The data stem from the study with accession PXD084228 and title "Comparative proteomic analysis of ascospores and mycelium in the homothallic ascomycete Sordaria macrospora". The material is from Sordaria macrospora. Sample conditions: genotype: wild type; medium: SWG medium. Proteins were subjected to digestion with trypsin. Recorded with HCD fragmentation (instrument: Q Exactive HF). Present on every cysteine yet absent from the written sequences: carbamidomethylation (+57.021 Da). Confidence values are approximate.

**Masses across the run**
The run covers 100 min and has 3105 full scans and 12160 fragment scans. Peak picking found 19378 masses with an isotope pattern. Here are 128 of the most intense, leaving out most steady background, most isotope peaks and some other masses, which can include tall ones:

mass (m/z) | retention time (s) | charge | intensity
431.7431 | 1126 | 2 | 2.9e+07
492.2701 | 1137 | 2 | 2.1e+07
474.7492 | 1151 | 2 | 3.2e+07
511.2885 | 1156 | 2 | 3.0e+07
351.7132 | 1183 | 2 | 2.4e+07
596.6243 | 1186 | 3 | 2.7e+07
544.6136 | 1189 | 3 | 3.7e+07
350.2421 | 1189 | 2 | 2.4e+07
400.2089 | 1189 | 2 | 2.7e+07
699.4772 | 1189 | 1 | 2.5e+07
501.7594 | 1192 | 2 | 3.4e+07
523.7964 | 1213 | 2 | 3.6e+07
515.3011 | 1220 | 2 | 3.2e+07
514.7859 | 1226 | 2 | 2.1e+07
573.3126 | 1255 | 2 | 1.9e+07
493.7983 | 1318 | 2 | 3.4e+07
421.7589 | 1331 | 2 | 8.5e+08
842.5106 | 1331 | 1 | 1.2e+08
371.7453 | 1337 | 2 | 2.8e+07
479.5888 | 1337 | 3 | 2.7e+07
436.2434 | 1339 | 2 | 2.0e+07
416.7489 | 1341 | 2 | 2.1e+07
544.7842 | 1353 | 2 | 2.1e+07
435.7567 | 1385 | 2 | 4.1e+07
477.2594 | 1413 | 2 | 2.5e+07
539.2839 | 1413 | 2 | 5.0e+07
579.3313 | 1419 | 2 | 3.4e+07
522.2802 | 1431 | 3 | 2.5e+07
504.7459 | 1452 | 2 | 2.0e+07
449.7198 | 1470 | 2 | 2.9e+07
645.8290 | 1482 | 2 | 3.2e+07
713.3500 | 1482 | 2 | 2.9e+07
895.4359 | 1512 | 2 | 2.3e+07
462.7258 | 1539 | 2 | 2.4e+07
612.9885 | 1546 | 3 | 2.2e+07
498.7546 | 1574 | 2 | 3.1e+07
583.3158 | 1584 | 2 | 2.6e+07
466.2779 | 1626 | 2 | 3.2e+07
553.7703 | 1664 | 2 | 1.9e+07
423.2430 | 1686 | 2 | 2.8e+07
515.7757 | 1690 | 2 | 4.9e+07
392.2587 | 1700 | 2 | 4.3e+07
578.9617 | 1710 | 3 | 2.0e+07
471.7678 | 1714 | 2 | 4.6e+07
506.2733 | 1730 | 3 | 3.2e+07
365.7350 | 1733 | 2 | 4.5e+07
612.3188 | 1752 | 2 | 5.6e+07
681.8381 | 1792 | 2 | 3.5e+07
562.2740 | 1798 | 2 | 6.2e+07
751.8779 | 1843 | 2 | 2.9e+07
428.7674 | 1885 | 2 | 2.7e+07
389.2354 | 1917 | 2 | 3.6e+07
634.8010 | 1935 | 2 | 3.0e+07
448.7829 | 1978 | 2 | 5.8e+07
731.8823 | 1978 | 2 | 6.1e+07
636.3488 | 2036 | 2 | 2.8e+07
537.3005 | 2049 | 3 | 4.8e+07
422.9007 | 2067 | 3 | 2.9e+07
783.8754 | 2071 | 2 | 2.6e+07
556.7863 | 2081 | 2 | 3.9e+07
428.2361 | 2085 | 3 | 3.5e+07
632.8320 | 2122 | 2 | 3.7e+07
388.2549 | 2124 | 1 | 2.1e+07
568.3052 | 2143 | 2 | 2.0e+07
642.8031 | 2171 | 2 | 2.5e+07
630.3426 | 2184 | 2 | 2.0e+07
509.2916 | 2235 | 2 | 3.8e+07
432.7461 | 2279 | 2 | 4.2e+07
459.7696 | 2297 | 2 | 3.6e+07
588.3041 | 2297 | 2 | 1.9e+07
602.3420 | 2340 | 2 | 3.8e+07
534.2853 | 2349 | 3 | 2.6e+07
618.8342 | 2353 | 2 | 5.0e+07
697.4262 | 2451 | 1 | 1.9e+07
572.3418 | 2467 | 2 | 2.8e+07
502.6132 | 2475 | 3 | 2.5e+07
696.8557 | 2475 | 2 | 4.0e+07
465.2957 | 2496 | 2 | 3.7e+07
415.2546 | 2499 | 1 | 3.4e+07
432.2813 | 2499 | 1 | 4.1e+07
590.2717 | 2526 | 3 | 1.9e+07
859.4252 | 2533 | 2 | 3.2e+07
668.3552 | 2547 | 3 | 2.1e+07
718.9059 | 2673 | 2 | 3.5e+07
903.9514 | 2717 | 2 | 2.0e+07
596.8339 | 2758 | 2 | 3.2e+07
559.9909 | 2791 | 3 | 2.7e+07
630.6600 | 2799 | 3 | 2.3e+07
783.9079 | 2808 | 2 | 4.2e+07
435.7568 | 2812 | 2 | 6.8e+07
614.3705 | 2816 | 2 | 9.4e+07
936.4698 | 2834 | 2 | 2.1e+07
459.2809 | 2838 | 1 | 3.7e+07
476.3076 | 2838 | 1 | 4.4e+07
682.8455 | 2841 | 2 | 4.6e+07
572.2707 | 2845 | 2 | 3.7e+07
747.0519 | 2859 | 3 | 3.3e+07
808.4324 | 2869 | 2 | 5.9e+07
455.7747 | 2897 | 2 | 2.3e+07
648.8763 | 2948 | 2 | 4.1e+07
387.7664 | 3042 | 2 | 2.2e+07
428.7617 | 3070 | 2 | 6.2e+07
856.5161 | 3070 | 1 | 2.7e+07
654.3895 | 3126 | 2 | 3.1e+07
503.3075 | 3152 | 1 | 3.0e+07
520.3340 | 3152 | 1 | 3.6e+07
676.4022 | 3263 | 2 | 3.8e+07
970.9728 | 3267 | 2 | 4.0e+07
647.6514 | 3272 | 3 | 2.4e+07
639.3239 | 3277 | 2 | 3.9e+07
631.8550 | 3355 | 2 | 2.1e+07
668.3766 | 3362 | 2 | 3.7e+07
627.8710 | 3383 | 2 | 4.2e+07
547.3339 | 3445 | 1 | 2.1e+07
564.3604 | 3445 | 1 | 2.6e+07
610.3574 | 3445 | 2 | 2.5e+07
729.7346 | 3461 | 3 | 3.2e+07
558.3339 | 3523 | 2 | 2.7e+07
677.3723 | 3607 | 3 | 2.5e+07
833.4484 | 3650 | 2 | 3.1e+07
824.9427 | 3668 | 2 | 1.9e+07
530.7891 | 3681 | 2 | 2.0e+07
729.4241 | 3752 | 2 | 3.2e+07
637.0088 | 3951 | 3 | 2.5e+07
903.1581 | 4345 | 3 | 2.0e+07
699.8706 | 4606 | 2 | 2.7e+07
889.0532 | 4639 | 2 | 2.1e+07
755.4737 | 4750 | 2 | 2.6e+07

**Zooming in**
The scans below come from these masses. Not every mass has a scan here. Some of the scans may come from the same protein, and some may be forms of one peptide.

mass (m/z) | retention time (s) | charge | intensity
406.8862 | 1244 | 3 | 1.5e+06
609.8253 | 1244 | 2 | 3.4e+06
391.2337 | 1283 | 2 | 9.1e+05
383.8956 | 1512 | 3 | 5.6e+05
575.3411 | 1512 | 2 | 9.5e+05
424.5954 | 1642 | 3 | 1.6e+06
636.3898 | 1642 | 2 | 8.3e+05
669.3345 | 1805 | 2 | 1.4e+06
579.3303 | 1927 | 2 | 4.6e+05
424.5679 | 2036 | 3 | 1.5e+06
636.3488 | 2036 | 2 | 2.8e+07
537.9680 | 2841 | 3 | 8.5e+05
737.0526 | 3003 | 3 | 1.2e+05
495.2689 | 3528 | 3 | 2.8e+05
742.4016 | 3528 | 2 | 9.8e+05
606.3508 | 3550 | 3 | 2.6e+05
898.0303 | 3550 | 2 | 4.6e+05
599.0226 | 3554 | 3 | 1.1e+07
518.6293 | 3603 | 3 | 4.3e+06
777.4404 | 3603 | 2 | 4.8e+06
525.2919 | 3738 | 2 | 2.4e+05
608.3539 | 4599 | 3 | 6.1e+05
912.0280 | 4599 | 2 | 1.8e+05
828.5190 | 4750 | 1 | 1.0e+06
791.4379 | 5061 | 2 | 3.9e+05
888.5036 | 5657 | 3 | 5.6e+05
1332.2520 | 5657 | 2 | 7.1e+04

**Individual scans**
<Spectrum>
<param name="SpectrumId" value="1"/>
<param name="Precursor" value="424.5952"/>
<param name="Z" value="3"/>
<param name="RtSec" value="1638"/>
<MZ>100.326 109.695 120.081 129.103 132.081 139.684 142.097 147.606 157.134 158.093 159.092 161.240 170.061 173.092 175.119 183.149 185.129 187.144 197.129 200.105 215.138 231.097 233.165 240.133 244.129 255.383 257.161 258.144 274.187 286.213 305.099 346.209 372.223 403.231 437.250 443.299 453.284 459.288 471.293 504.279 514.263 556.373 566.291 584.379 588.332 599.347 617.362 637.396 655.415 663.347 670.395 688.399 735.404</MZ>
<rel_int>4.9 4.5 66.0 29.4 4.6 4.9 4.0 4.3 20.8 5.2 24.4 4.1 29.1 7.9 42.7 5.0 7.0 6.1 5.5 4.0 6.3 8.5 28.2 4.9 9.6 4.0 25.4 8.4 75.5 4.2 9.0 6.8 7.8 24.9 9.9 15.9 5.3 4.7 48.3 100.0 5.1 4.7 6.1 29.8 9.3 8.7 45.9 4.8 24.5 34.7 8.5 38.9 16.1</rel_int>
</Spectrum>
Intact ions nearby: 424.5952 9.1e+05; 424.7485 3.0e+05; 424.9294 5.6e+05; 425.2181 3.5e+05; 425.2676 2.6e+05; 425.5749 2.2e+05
Top hit: KTAAVLALTEVR
Est. probability: 0.99
Fragment annotation:
504.279: y4
274.187: y2
471.293: b5
617.362: y5
175.119: y1
688.399: y6
584.379: b6
257.161: y2-NH3
403.231: y3
655.415: b7
157.134: int LA-CO
443.299: a5
244.129: y4-NH3^2
599.347: y5-H2O
670.395: y6-H2O
231.097: int TE
173.092: int TA
372.223: b4
185.129: int LA
215.138: int LT
187.144: int LT-CO
197.129: int LT-H2O
453.284: b5-H2O
158.093: y1-NH3

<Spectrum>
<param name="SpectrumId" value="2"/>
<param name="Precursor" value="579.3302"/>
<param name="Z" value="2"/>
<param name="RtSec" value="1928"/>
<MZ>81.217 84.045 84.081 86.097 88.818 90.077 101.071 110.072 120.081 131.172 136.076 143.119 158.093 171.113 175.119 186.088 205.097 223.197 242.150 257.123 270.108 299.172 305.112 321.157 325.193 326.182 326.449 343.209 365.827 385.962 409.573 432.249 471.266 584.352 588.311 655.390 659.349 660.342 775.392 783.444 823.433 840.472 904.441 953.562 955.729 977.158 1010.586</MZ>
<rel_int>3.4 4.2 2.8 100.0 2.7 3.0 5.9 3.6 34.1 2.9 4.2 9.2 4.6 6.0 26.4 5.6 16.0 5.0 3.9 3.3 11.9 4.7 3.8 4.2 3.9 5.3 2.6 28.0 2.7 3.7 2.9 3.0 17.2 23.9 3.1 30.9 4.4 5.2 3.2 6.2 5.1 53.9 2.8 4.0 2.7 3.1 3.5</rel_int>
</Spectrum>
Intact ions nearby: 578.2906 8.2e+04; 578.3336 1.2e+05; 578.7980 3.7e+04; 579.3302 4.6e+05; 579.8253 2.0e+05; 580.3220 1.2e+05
Top hit: FGIGQAIQPAR
Est. probability: 0.99
Fragment annotation:
86.097: imm(L/I)
840.472: y8
120.081: imm(F)
655.390: y6
343.209: y3
175.119: y1
584.352: y5
471.266: y4
205.097: b2
143.119: int GI-CO
783.444: y7
171.113: int GI
101.071: imm(Q)
186.088: int GQ
326.182: y3-NH3
823.433: y8-NH3
299.172: int IGQ
158.093: y1-NH3
84.045: imm(Q-NH3)
953.562: y9
242.150: int IQ
1010.586: y10
257.123: int GQA

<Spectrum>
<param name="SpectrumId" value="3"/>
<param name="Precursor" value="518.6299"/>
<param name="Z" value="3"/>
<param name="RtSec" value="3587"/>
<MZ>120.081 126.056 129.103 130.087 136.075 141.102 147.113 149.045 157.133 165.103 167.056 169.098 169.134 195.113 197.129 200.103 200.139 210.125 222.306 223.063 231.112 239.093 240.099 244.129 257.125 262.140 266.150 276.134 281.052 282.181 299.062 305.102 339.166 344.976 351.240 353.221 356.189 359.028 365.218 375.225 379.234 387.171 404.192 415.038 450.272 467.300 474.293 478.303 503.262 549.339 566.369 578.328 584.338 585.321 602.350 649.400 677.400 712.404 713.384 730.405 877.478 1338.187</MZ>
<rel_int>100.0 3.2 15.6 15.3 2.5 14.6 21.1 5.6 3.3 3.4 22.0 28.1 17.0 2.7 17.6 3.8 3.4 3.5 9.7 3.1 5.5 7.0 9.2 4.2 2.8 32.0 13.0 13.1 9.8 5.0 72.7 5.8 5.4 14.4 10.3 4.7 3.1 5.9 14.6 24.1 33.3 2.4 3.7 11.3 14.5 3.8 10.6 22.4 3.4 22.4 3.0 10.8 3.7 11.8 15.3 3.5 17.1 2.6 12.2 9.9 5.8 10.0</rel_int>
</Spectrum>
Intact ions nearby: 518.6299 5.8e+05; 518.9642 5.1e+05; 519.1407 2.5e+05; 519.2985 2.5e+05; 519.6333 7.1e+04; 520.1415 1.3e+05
Top hit: VPPAIAQFQQVLDK
Est. probability: 0.99
Fragment annotation:
120.081: imm(F)
379.234: int PPAI
262.140: y2
169.098: int PA
375.225: y3
478.303: b5
549.339: b6
147.113: y1
197.129: b2
677.400: b7
169.134: a2
129.103: y1-H2O
602.350: y5
130.087: y1-NH3
141.102: int PA-CO
365.218: b4
450.272: int PPAIA
276.134: int QF
266.150: int PPA
713.384: y6-NH3
585.321: y5-NH3
578.328: int PPAIAQ
474.293: y4
730.405: y6
877.478: y7
282.181: int PAI
353.221: int PAIA
244.129: y2-H2O
200.103: int AQ
404.192: int QFQ
584.338: y5-H2O
649.400: a7
503.262: int FQQV
257.125: int QQ
195.113: int PP
712.404: y6-H2O

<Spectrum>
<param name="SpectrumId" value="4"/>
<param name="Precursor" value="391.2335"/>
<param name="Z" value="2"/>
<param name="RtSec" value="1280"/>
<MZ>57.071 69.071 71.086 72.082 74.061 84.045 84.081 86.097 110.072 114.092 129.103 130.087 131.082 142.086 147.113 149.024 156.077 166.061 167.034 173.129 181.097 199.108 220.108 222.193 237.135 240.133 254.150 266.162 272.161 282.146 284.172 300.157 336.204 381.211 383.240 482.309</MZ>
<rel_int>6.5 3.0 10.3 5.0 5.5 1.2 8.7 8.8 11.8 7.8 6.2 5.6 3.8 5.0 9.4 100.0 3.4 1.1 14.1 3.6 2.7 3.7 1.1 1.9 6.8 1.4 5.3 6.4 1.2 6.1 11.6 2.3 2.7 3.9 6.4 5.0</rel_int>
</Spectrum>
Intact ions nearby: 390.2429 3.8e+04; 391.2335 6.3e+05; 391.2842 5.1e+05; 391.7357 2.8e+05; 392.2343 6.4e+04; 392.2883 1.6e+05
Top hit: (+27.99)-LGTVVHK
Est. probability: 0.85
Fragment annotation:
110.072: imm(H)
284.172: y2
147.113: y1
86.097: imm(L/I)
84.081: imm(K-NH3)
114.092: a1
383.240: y3
266.162: y2-H2O
129.103: y1-H2O
282.146: b3-H2O
130.087: y1-NH3
74.061: imm(T)
142.086: b1
482.309: y4
72.082: imm(V)
381.211: b4-H2O
199.108: b2
336.204: int VVH
181.097: b2-H2O
300.157: b3
272.161: a3

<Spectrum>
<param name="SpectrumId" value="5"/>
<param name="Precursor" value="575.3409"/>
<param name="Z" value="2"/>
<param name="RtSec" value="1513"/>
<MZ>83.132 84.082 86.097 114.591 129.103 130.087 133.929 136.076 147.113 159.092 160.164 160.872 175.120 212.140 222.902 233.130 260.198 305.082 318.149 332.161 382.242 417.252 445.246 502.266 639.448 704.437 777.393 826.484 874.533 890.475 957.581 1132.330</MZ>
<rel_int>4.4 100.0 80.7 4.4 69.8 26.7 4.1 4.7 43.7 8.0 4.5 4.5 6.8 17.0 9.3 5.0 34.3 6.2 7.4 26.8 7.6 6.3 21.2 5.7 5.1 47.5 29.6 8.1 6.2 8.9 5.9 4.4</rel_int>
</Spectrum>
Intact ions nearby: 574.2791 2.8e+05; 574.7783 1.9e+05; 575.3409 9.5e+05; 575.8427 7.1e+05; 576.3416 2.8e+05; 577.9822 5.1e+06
Top hit: KM(+15.99)GIPYAIIK
Est. probability: 0.99
Fragment annotation:
84.082: imm(K-NH3)
86.097: imm(L/I)
129.103: y1-H2O
704.437: y6
147.113: y1
260.198: y2
777.393: b7
332.161: int PYA
130.087: y1-NH3
445.246: int IPYA
212.140: b2-CH4SO
890.475: b8
826.484: b8-CH4SO
382.242: b4-CH4SO
318.149: int M(+15.99)GI
874.533: y8
957.581: y9-CH4SO
136.076: imm(Y)

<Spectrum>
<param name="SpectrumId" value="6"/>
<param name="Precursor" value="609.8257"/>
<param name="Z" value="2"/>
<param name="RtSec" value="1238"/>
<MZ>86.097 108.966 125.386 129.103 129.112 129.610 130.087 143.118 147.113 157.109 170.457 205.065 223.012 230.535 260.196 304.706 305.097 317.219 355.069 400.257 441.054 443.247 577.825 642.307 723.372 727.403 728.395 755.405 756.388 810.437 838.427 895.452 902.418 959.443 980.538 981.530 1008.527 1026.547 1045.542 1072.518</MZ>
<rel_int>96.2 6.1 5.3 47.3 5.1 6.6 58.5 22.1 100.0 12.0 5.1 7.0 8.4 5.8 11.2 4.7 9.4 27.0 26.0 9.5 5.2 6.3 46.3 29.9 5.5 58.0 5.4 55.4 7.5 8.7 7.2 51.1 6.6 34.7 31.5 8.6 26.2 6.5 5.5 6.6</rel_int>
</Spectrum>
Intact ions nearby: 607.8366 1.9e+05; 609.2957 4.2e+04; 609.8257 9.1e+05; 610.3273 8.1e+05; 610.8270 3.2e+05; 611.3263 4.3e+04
Top hit: RQWGGGIM(+15.99)GIK
Est. probability: 0.99
Fragment annotation:
147.113: y1
86.097: imm(L/I)
130.087: y1-NH3
755.405: b7
895.452: b9-CH4SO
129.103: y1-H2O
577.825: prec-CH4SO^2
959.443: b9
642.307: b6
317.219: y3
1008.527: b10-CH4SO
260.196: y2
838.427: b8-CH4SO
205.065: int M(+15.99)G
902.418: b8
1072.518: b10
443.247: a3
129.112: a1

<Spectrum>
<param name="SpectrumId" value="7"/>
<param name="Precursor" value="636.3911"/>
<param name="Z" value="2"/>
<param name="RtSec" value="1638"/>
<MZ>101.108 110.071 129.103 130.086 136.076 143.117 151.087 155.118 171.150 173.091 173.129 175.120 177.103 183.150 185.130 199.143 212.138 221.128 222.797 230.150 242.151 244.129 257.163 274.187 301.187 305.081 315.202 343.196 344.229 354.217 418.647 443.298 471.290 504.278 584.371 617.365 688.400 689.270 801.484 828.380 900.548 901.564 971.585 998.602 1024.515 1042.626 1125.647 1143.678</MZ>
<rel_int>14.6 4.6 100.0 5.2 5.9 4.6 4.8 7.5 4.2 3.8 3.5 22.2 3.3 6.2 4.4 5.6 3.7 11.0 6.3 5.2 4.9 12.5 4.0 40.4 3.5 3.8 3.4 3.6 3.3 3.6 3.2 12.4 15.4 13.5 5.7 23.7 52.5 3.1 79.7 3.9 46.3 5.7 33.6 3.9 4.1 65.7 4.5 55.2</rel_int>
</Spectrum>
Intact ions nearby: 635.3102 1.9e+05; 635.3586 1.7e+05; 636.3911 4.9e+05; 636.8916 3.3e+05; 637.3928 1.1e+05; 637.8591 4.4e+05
The same neutral mass as scan 1, at another charge and at about the same time. Recurring here: scan 1's b5, b6, y1, y2, y4, y5 and y6.
Top hit: KTAAVLALTEVR
Est. probability: 0.99
Fragment annotation:
801.484: y7
1042.626: y10
1143.678: y11
688.400: y6
900.548: y8
274.187: y2
971.585: y9
617.365: y5
175.120: y1
471.290: b5
101.108: a1
504.278: y4
244.129: int TAA
443.298: a5
584.371: b6
230.150: b2
242.151: int AAV
1125.647: y11-H2O
185.130: int LA
257.163: y2-NH3
998.602: b10
173.091: int TA
212.138: b2-H2O
343.196: int TAAV
354.217: b4-H2O
301.187: b3

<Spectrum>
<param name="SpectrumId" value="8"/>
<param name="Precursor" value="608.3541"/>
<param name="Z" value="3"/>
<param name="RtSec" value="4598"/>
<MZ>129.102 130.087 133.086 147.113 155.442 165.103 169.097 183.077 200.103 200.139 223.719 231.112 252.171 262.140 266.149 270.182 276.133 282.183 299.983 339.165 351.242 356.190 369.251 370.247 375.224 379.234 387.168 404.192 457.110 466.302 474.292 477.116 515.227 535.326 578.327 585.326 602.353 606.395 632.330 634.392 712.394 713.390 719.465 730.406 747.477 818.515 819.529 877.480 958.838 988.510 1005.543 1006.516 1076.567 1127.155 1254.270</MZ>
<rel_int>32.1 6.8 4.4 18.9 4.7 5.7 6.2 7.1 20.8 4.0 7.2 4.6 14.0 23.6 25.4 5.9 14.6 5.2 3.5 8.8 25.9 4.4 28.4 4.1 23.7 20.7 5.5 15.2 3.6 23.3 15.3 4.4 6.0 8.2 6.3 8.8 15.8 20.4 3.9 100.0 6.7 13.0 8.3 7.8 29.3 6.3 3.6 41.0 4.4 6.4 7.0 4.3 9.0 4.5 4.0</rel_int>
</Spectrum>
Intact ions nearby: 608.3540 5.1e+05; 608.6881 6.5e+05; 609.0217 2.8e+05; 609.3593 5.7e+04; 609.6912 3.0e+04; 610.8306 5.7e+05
Compared with scan 3, the neutral mass is about 269.17 Da heavier. The peaks in common include that scan's y1, y2, y3, y4, y5, y6 and y7. Moved by the same mass: that scan's b2 to 466.302 (b4 here), b4 to 634.392 (b6 here), b5 to 747.477 (b7 here), b6 to 818.515 (b8 here).
Top hit: (+27.99)-LKVPPAIAQFQQVLDK
Est. probability: 0.90
Fragment annotation:
634.392: b6
877.480: y7
129.102: y1-H2O
747.477: b7
369.251: b3
351.242: b3-H2O
266.149: int PPA
375.224: y3
262.140: y2
466.302: b4
200.103: int AQ
379.234: int PPAI
606.395: a6
147.113: y1
602.353: y5
474.292: y4
404.192: int QFQ
276.133: int QF
252.171: b2-H2O
713.390: y6-NH3
1076.567: y9
585.326: y5-NH3
730.406: y6
1005.543: y8
130.087: y1-NH3
712.394: y6-H2O
988.510: y8-NH3
818.515: b8
578.327: int PPAIAQ
169.097: int PA
270.182: b2
282.183: b5^2

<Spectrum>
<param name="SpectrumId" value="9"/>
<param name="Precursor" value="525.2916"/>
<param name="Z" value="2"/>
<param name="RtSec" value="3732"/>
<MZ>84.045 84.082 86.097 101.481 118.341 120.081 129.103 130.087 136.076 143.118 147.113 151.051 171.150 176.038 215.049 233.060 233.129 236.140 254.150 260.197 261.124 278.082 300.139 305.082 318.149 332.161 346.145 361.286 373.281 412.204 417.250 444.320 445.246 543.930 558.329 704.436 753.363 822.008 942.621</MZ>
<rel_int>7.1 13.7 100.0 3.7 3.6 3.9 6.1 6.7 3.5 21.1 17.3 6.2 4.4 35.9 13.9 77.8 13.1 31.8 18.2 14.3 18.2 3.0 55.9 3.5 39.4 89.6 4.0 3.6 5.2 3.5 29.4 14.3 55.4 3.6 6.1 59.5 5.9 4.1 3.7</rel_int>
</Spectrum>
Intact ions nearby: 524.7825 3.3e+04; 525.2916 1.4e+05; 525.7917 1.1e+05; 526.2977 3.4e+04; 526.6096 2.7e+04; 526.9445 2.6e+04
Against scan 5, this peptide measures about 100.10 Da lighter. Recurring here: scan 5's y1, y2 and y6.
Top hit: (+27.99)-M(+15.99)GIPYAIIK
Est. probability: 0.90
Fragment annotation:
86.097: imm(L/I)
332.161: int PYA
233.060: b2
704.436: y6
445.246: int IPYA
318.149: a3
176.038: b1
261.124: int PY
147.113: y1
260.197: y2
444.320: y4
215.049: b2-H2O
84.082: imm(K-NH3)
233.129: int PY-CO
130.087: y1-NH3
129.103: y1-H2O
558.329: int PYAII
373.281: y3
346.145: b3
136.076: imm(Y)

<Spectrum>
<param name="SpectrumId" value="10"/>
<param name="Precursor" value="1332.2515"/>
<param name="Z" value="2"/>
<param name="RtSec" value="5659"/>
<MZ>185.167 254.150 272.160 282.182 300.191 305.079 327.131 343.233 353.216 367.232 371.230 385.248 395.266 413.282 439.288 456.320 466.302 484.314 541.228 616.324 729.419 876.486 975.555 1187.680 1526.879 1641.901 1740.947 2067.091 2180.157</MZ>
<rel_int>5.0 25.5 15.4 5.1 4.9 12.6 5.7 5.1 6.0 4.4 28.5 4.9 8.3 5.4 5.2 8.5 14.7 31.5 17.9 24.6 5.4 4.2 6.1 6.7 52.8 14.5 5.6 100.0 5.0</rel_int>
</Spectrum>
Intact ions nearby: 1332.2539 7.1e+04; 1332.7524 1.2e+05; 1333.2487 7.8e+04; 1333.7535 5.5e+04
Top hit: ASLVLIPNDVDPIELVVFLPALCR
Est. probability: 0.99
Fragment annotation:
2067.091: y18
1526.879: y13
484.314: b5
371.230: b4
254.150: b3-H2O
616.324: y5
541.228: int PNDVD
272.160: b3
466.302: b5-H2O
1641.901: y14
456.320: a5
395.266: int LPAL
1187.680: y10
975.555: y8
353.216: b4-H2O
327.131: int PND
1740.947: y15
729.419: y6
343.233: a4
282.182: int LPA
2180.157: y19
300.191: int SLV
876.486: y7

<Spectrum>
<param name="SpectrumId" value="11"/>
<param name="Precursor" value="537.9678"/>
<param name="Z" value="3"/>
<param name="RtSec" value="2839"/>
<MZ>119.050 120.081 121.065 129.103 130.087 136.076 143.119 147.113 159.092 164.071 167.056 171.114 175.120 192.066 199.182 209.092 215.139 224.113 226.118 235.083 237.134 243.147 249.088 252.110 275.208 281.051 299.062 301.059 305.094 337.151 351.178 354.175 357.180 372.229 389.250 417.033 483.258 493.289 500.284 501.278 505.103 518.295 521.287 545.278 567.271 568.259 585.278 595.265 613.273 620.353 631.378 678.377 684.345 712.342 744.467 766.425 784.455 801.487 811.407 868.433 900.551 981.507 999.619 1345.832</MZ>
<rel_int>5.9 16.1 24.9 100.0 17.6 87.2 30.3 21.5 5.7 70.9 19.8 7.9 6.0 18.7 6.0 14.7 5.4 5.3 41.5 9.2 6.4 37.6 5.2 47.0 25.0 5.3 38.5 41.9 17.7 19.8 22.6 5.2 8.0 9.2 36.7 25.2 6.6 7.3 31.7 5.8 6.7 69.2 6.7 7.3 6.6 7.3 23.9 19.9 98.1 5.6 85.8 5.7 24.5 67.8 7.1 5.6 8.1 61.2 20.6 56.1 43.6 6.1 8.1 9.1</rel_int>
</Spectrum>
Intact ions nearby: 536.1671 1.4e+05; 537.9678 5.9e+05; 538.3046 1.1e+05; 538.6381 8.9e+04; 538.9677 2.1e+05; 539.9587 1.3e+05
Top hit: (+27.99)-YGLNHVVGLIENKK
Est. probability: 0.90
Fragment annotation:
129.103: y1-H2O
613.273: b5
136.076: imm(Y)
631.378: y5
164.071: a1
518.295: y4
712.342: b6
801.487: y7
868.433: b8
252.110: int NH
900.551: y8
243.147: int NK
389.250: y3
500.284: y4-H2O
143.119: int GL-CO
275.208: y2
684.345: a6
585.278: a5
351.178: int NHV
147.113: y1
811.407: b7
595.265: b5-H2O
192.066: b1
130.087: y1-NH3
372.229: y3-NH3
784.455: y7-NH3
999.619: y9
357.180: int IEN
171.114: int GL
744.467: y6
237.134: int HV
981.507: b9
224.113: int NH-CO
249.088: b2

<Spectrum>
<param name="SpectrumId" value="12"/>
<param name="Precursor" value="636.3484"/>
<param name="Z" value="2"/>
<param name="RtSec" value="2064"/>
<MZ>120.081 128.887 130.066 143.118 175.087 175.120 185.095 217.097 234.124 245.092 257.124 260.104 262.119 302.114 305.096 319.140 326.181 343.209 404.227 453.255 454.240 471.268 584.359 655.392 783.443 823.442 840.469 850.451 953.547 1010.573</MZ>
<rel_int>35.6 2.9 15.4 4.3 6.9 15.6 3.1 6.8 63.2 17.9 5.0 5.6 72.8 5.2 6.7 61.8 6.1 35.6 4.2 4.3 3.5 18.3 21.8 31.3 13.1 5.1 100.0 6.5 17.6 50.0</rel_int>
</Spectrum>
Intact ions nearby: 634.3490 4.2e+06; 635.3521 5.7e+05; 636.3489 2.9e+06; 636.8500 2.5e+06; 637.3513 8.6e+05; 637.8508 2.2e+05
Against scan 2, the neutral mass is about 114.04 Da heavier. Shared peaks include scan 2's y1, y3, y4, y6, y7, y8, y9 and y10. Shifted by that mass: that scan's b2 to 319.140 (b3 here).
Top hit: NFGIGQAIQPAR
Est. probability: 0.99
Fragment annotation:
840.469: y8
262.119: b2
234.124: a2
319.140: b3
1010.573: y10
120.081: imm(F)
343.209: y3
655.392: y6
471.268: y4
245.092: b2-NH3
953.547: y9
175.120: y1
783.443: y7
326.181: y3-NH3
302.114: b3-NH3
823.442: y8-NH3
257.124: int GQA
453.255: y4-H2O
454.240: y4-NH3

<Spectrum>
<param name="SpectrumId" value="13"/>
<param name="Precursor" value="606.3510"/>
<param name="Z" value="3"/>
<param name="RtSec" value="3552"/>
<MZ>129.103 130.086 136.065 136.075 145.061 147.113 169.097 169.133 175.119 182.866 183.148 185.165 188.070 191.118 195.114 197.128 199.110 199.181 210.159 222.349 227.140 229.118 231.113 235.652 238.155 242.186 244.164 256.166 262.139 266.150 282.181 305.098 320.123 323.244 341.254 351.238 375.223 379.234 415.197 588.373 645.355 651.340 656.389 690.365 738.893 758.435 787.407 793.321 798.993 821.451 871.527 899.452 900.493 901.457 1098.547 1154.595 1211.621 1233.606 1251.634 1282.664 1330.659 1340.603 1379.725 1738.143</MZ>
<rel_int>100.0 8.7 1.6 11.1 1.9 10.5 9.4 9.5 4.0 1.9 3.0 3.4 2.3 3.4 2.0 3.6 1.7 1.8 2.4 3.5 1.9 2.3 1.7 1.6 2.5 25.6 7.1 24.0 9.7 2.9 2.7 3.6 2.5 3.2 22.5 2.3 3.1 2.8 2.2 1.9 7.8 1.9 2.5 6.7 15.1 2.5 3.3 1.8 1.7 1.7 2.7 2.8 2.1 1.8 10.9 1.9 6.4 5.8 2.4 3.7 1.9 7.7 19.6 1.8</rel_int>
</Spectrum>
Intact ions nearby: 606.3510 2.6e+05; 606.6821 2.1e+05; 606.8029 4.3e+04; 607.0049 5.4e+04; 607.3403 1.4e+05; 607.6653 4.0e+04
Top hit: LKVPPAIAQFQQVLDK, carrying a sodium ion in place of a proton (+21.982 Da) at an undetermined site
Est. probability: 0.90
Fragment annotation:
129.103: y1-H2O
242.186: b2
256.166: int AIA
341.254: b3
1379.725: y12
738.893: y13^2
1098.547: y9
147.113: y1
130.086: y1-NH3
690.365: y12^2
1211.621: y10
1282.664: y11
323.244: b3-H2O
266.150: int PPA
899.452: y7
379.234: int PPAI
282.181: int PAI
351.238: b7-H2O^2
199.110: y3^2

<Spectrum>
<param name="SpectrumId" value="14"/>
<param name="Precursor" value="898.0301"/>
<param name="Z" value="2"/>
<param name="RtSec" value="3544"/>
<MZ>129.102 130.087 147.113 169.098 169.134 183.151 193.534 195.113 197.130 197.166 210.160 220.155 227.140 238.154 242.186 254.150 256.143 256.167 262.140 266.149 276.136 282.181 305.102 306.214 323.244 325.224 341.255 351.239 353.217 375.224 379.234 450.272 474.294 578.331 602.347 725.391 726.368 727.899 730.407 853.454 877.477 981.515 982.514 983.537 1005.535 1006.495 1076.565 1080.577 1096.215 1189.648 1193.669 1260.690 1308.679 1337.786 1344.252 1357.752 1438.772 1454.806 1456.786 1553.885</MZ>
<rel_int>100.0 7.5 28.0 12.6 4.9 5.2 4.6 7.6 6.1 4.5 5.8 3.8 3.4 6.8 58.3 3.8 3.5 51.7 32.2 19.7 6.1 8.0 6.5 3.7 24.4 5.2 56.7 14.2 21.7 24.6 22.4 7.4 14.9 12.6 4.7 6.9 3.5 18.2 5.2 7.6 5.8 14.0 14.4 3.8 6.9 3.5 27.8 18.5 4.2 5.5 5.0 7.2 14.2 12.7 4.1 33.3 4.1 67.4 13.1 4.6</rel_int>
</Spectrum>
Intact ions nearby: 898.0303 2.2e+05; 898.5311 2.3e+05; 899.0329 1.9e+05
Compared with scan 13, the neutral mass is about 21.99 Da lighter. Recurring here: that scan's b2, b3 and y1. Moved by the same mass: that scan's y7 to 877.477, y9 to 1076.565, y10 to 1189.648, y11 to 1260.690, y12 to 1357.752.
Top hit: LKVPPAIAQFQQVLDK
Est. probability: 0.99
Fragment annotation:
129.102: y1-H2O
1454.806: y13
242.186: b2
341.255: b3
256.167: int AIA
1357.752: y12
262.140: y2
147.113: y1
1076.565: y9
375.224: y3
323.244: b3-H2O
379.234: int PPAI
353.217: int PAIA
266.149: int PPA
727.899: y13^2
474.294: y4
578.331: int PPAIAQ
169.098: int PA
282.181: int PAI
195.113: int PP
130.087: y1-NH3
450.272: int PPAIA
1260.690: y11
1005.535: y8
276.136: int QF
197.130: int VP
877.477: y7
1189.648: y10
325.224: int KVP
730.407: y6
169.134: int VP-CO
602.347: y5
1553.885: y14

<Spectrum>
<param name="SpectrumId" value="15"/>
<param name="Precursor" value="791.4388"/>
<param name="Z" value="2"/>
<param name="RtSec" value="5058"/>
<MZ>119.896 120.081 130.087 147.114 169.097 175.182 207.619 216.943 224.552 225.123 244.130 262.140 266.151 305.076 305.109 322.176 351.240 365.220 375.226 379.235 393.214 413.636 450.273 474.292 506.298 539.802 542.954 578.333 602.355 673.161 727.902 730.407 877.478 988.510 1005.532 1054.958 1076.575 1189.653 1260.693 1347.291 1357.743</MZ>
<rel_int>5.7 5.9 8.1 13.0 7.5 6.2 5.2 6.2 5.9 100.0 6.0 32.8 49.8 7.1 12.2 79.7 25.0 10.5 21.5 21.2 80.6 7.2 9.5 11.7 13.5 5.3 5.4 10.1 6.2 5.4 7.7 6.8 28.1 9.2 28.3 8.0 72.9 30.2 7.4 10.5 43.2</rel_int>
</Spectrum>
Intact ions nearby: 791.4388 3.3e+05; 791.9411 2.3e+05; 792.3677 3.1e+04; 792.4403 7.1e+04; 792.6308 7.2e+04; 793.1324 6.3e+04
Against scan 3, this peptide measures about 28.00 Da heavier. Shared peaks include that scan's y1, y2, y3, y4, y5, y6 and y7. Shifted by that mass: scan 3's b2 to 225.123, b4 to 393.214, b5 to 506.298.
Top hit: (+27.99)-VPPAIAQFQQVLDK
Est. probability: 0.90
Fragment annotation:
225.123: b2
393.214: b4
322.176: b3
1076.575: y9
266.151: int PPA
1357.743: y12
262.140: y2
1189.653: y10
1005.532: y8
877.478: y7
375.226: y3
379.235: int PPAI
506.298: b5
147.114: y1
474.292: y4
365.220: a4
578.333: int PPAIAQ
450.273: int PPAIA
988.510: y8-NH3
130.087: y1-NH3
727.902: y13^2
169.097: int PA
1260.693: y11
730.407: y6
602.355: y5
244.130: y2-H2O
120.081: imm(F)

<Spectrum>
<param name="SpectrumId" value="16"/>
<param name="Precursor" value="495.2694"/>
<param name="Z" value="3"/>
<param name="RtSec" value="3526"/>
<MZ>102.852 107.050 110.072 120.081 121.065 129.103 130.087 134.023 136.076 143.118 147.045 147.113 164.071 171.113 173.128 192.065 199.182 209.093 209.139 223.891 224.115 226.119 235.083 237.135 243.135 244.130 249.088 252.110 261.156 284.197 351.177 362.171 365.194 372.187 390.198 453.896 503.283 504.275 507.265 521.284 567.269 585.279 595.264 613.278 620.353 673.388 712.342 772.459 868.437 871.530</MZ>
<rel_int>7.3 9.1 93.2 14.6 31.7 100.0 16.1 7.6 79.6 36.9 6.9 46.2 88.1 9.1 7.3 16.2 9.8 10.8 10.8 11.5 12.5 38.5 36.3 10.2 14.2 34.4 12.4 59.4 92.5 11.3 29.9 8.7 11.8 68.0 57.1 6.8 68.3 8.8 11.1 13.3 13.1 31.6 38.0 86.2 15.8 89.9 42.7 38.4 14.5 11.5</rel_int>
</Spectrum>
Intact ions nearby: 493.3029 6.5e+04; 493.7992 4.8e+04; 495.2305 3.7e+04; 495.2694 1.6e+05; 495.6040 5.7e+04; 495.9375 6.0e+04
Against scan 11, this peptide measures about 128.10 Da lighter. Shared peaks include that scan's b1, b2, b5, b6, b8 and y1. Shifted by that mass: scan 11's y3 to 261.156 (y2 here), y4 to 390.198 (y3 here), y5 to 503.283 (y4 here), y7 to 673.388 (y6 here), y8 to 772.459 (y7 here).
Top hit: (+27.99)-YGLNHVVGLIENK
Est. probability: 0.90
Fragment annotation:
129.103: y1-H2O
110.072: imm(H)
261.156: y2
673.388: y6
164.071: a1
613.278: b5
136.076: imm(Y)
503.283: y4
372.187: y3-H2O
252.110: int NH
390.198: y3
147.113: y1
712.342: b6
772.459: y7
595.264: b5-H2O
143.118: int GL-CO
244.130: y2-NH3
585.279: a5
351.177: int NHV
192.065: b1
130.087: y1-NH3
868.437: b8
243.135: int IE
224.115: int NH-CO
249.088: b2
365.194: int LNH
871.530: y8
284.197: int GLI
209.139: int HV-CO
237.135: int HV
171.113: int GL
362.171: b3

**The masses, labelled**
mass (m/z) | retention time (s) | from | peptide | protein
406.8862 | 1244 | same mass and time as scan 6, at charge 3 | RQWGGGIM(+15.99)GIK | 60S ribosomal protein L8 (A0A8S8ZCL8)
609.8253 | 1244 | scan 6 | RQWGGGIM(+15.99)GIK | 60S ribosomal protein L8 (A0A8S8ZCL8)
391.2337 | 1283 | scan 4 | (+27.99)-LGTVVHK | 60S ribosomal protein L8 (A0A8S8ZCL8)
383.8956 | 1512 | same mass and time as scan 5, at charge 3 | KM(+15.99)GIPYAIIK | 60S ribosomal protein L8 (A0A8S8ZCL8)
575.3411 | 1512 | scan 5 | KM(+15.99)GIPYAIIK | 60S ribosomal protein L8 (A0A8S8ZCL8)
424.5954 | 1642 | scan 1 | KTAAVLALTEVR | 60S ribosomal protein L8 (A0A8S8ZCL8)
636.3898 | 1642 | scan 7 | KTAAVLALTEVR | 60S ribosomal protein L8 (A0A8S8ZCL8)
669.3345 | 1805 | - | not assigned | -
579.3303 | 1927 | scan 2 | FGIGQAIQPAR | 60S ribosomal protein L8 (A0A8S8ZCL8)
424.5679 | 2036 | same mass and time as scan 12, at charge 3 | NFGIGQAIQPAR | 60S ribosomal protein L8 (A0A8S8ZCL8)
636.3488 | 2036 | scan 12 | NFGIGQAIQPAR | 60S ribosomal protein L8 (A0A8S8ZCL8)
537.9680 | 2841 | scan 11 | (+27.99)-YGLNHVVGLIENKK | 60S ribosomal protein L8 (A0A8S8ZCL8)
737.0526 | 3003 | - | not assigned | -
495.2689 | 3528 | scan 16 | (+27.99)-YGLNHVVGLIENK | 60S ribosomal protein L8 (A0A8S8ZCL8)
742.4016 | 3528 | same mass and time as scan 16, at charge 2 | (+27.99)-YGLNHVVGLIENK | 60S ribosomal protein L8 (A0A8S8ZCL8)
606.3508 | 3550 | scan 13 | LKVPPAIAQFQQVLDK and a sodium ion in place of a proton (+21.982 Da), position not fixed by the fragments | 60S ribosomal protein L8 (A0A8S8ZCL8)
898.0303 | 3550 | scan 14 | LKVPPAIAQFQQVLDK | 60S ribosomal protein L8 (A0A8S8ZCL8)
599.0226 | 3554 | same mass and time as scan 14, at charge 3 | LKVPPAIAQFQQVLDK | 60S ribosomal protein L8 (A0A8S8ZCL8)
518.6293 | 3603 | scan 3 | VPPAIAQFQQVLDK | 60S ribosomal protein L8 (A0A8S8ZCL8)
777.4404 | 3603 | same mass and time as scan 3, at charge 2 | VPPAIAQFQQVLDK | 60S ribosomal protein L8 (A0A8S8ZCL8)
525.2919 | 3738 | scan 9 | (+27.99)-M(+15.99)GIPYAIIK | 60S ribosomal protein L8 (A0A8S8ZCL8)
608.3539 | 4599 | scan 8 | (+27.99)-LKVPPAIAQFQQVLDK | 60S ribosomal protein L8 (A0A8S8ZCL8)
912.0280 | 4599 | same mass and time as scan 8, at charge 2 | (+27.99)-LKVPPAIAQFQQVLDK | 60S ribosomal protein L8 (A0A8S8ZCL8)
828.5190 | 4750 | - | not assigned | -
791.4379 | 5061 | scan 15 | (+27.99)-VPPAIAQFQQVLDK | 60S ribosomal protein L8 (A0A8S8ZCL8)
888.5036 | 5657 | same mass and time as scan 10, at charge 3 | ASLVLIPNDVDPIELVVFLPALCR | 60S ribosomal protein L8 (A0A8S8ZCL8)
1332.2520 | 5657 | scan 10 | ASLVLIPNDVDPIELVVFLPALCR | 60S ribosomal protein L8 (A0A8S8ZCL8)

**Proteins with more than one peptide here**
- Scans 1, 2, 3, 4, 5, 6, 7, 8, 9, 10, 11, 12, 13, 14, 15 and 16: 12 peptides of 60S ribosomal protein L8 (SMACR_03419, A0A8S8ZCL8). These scans cover residues 36-47, 72-87, 137-184, 189-207 and 234-244 of its 262 residues.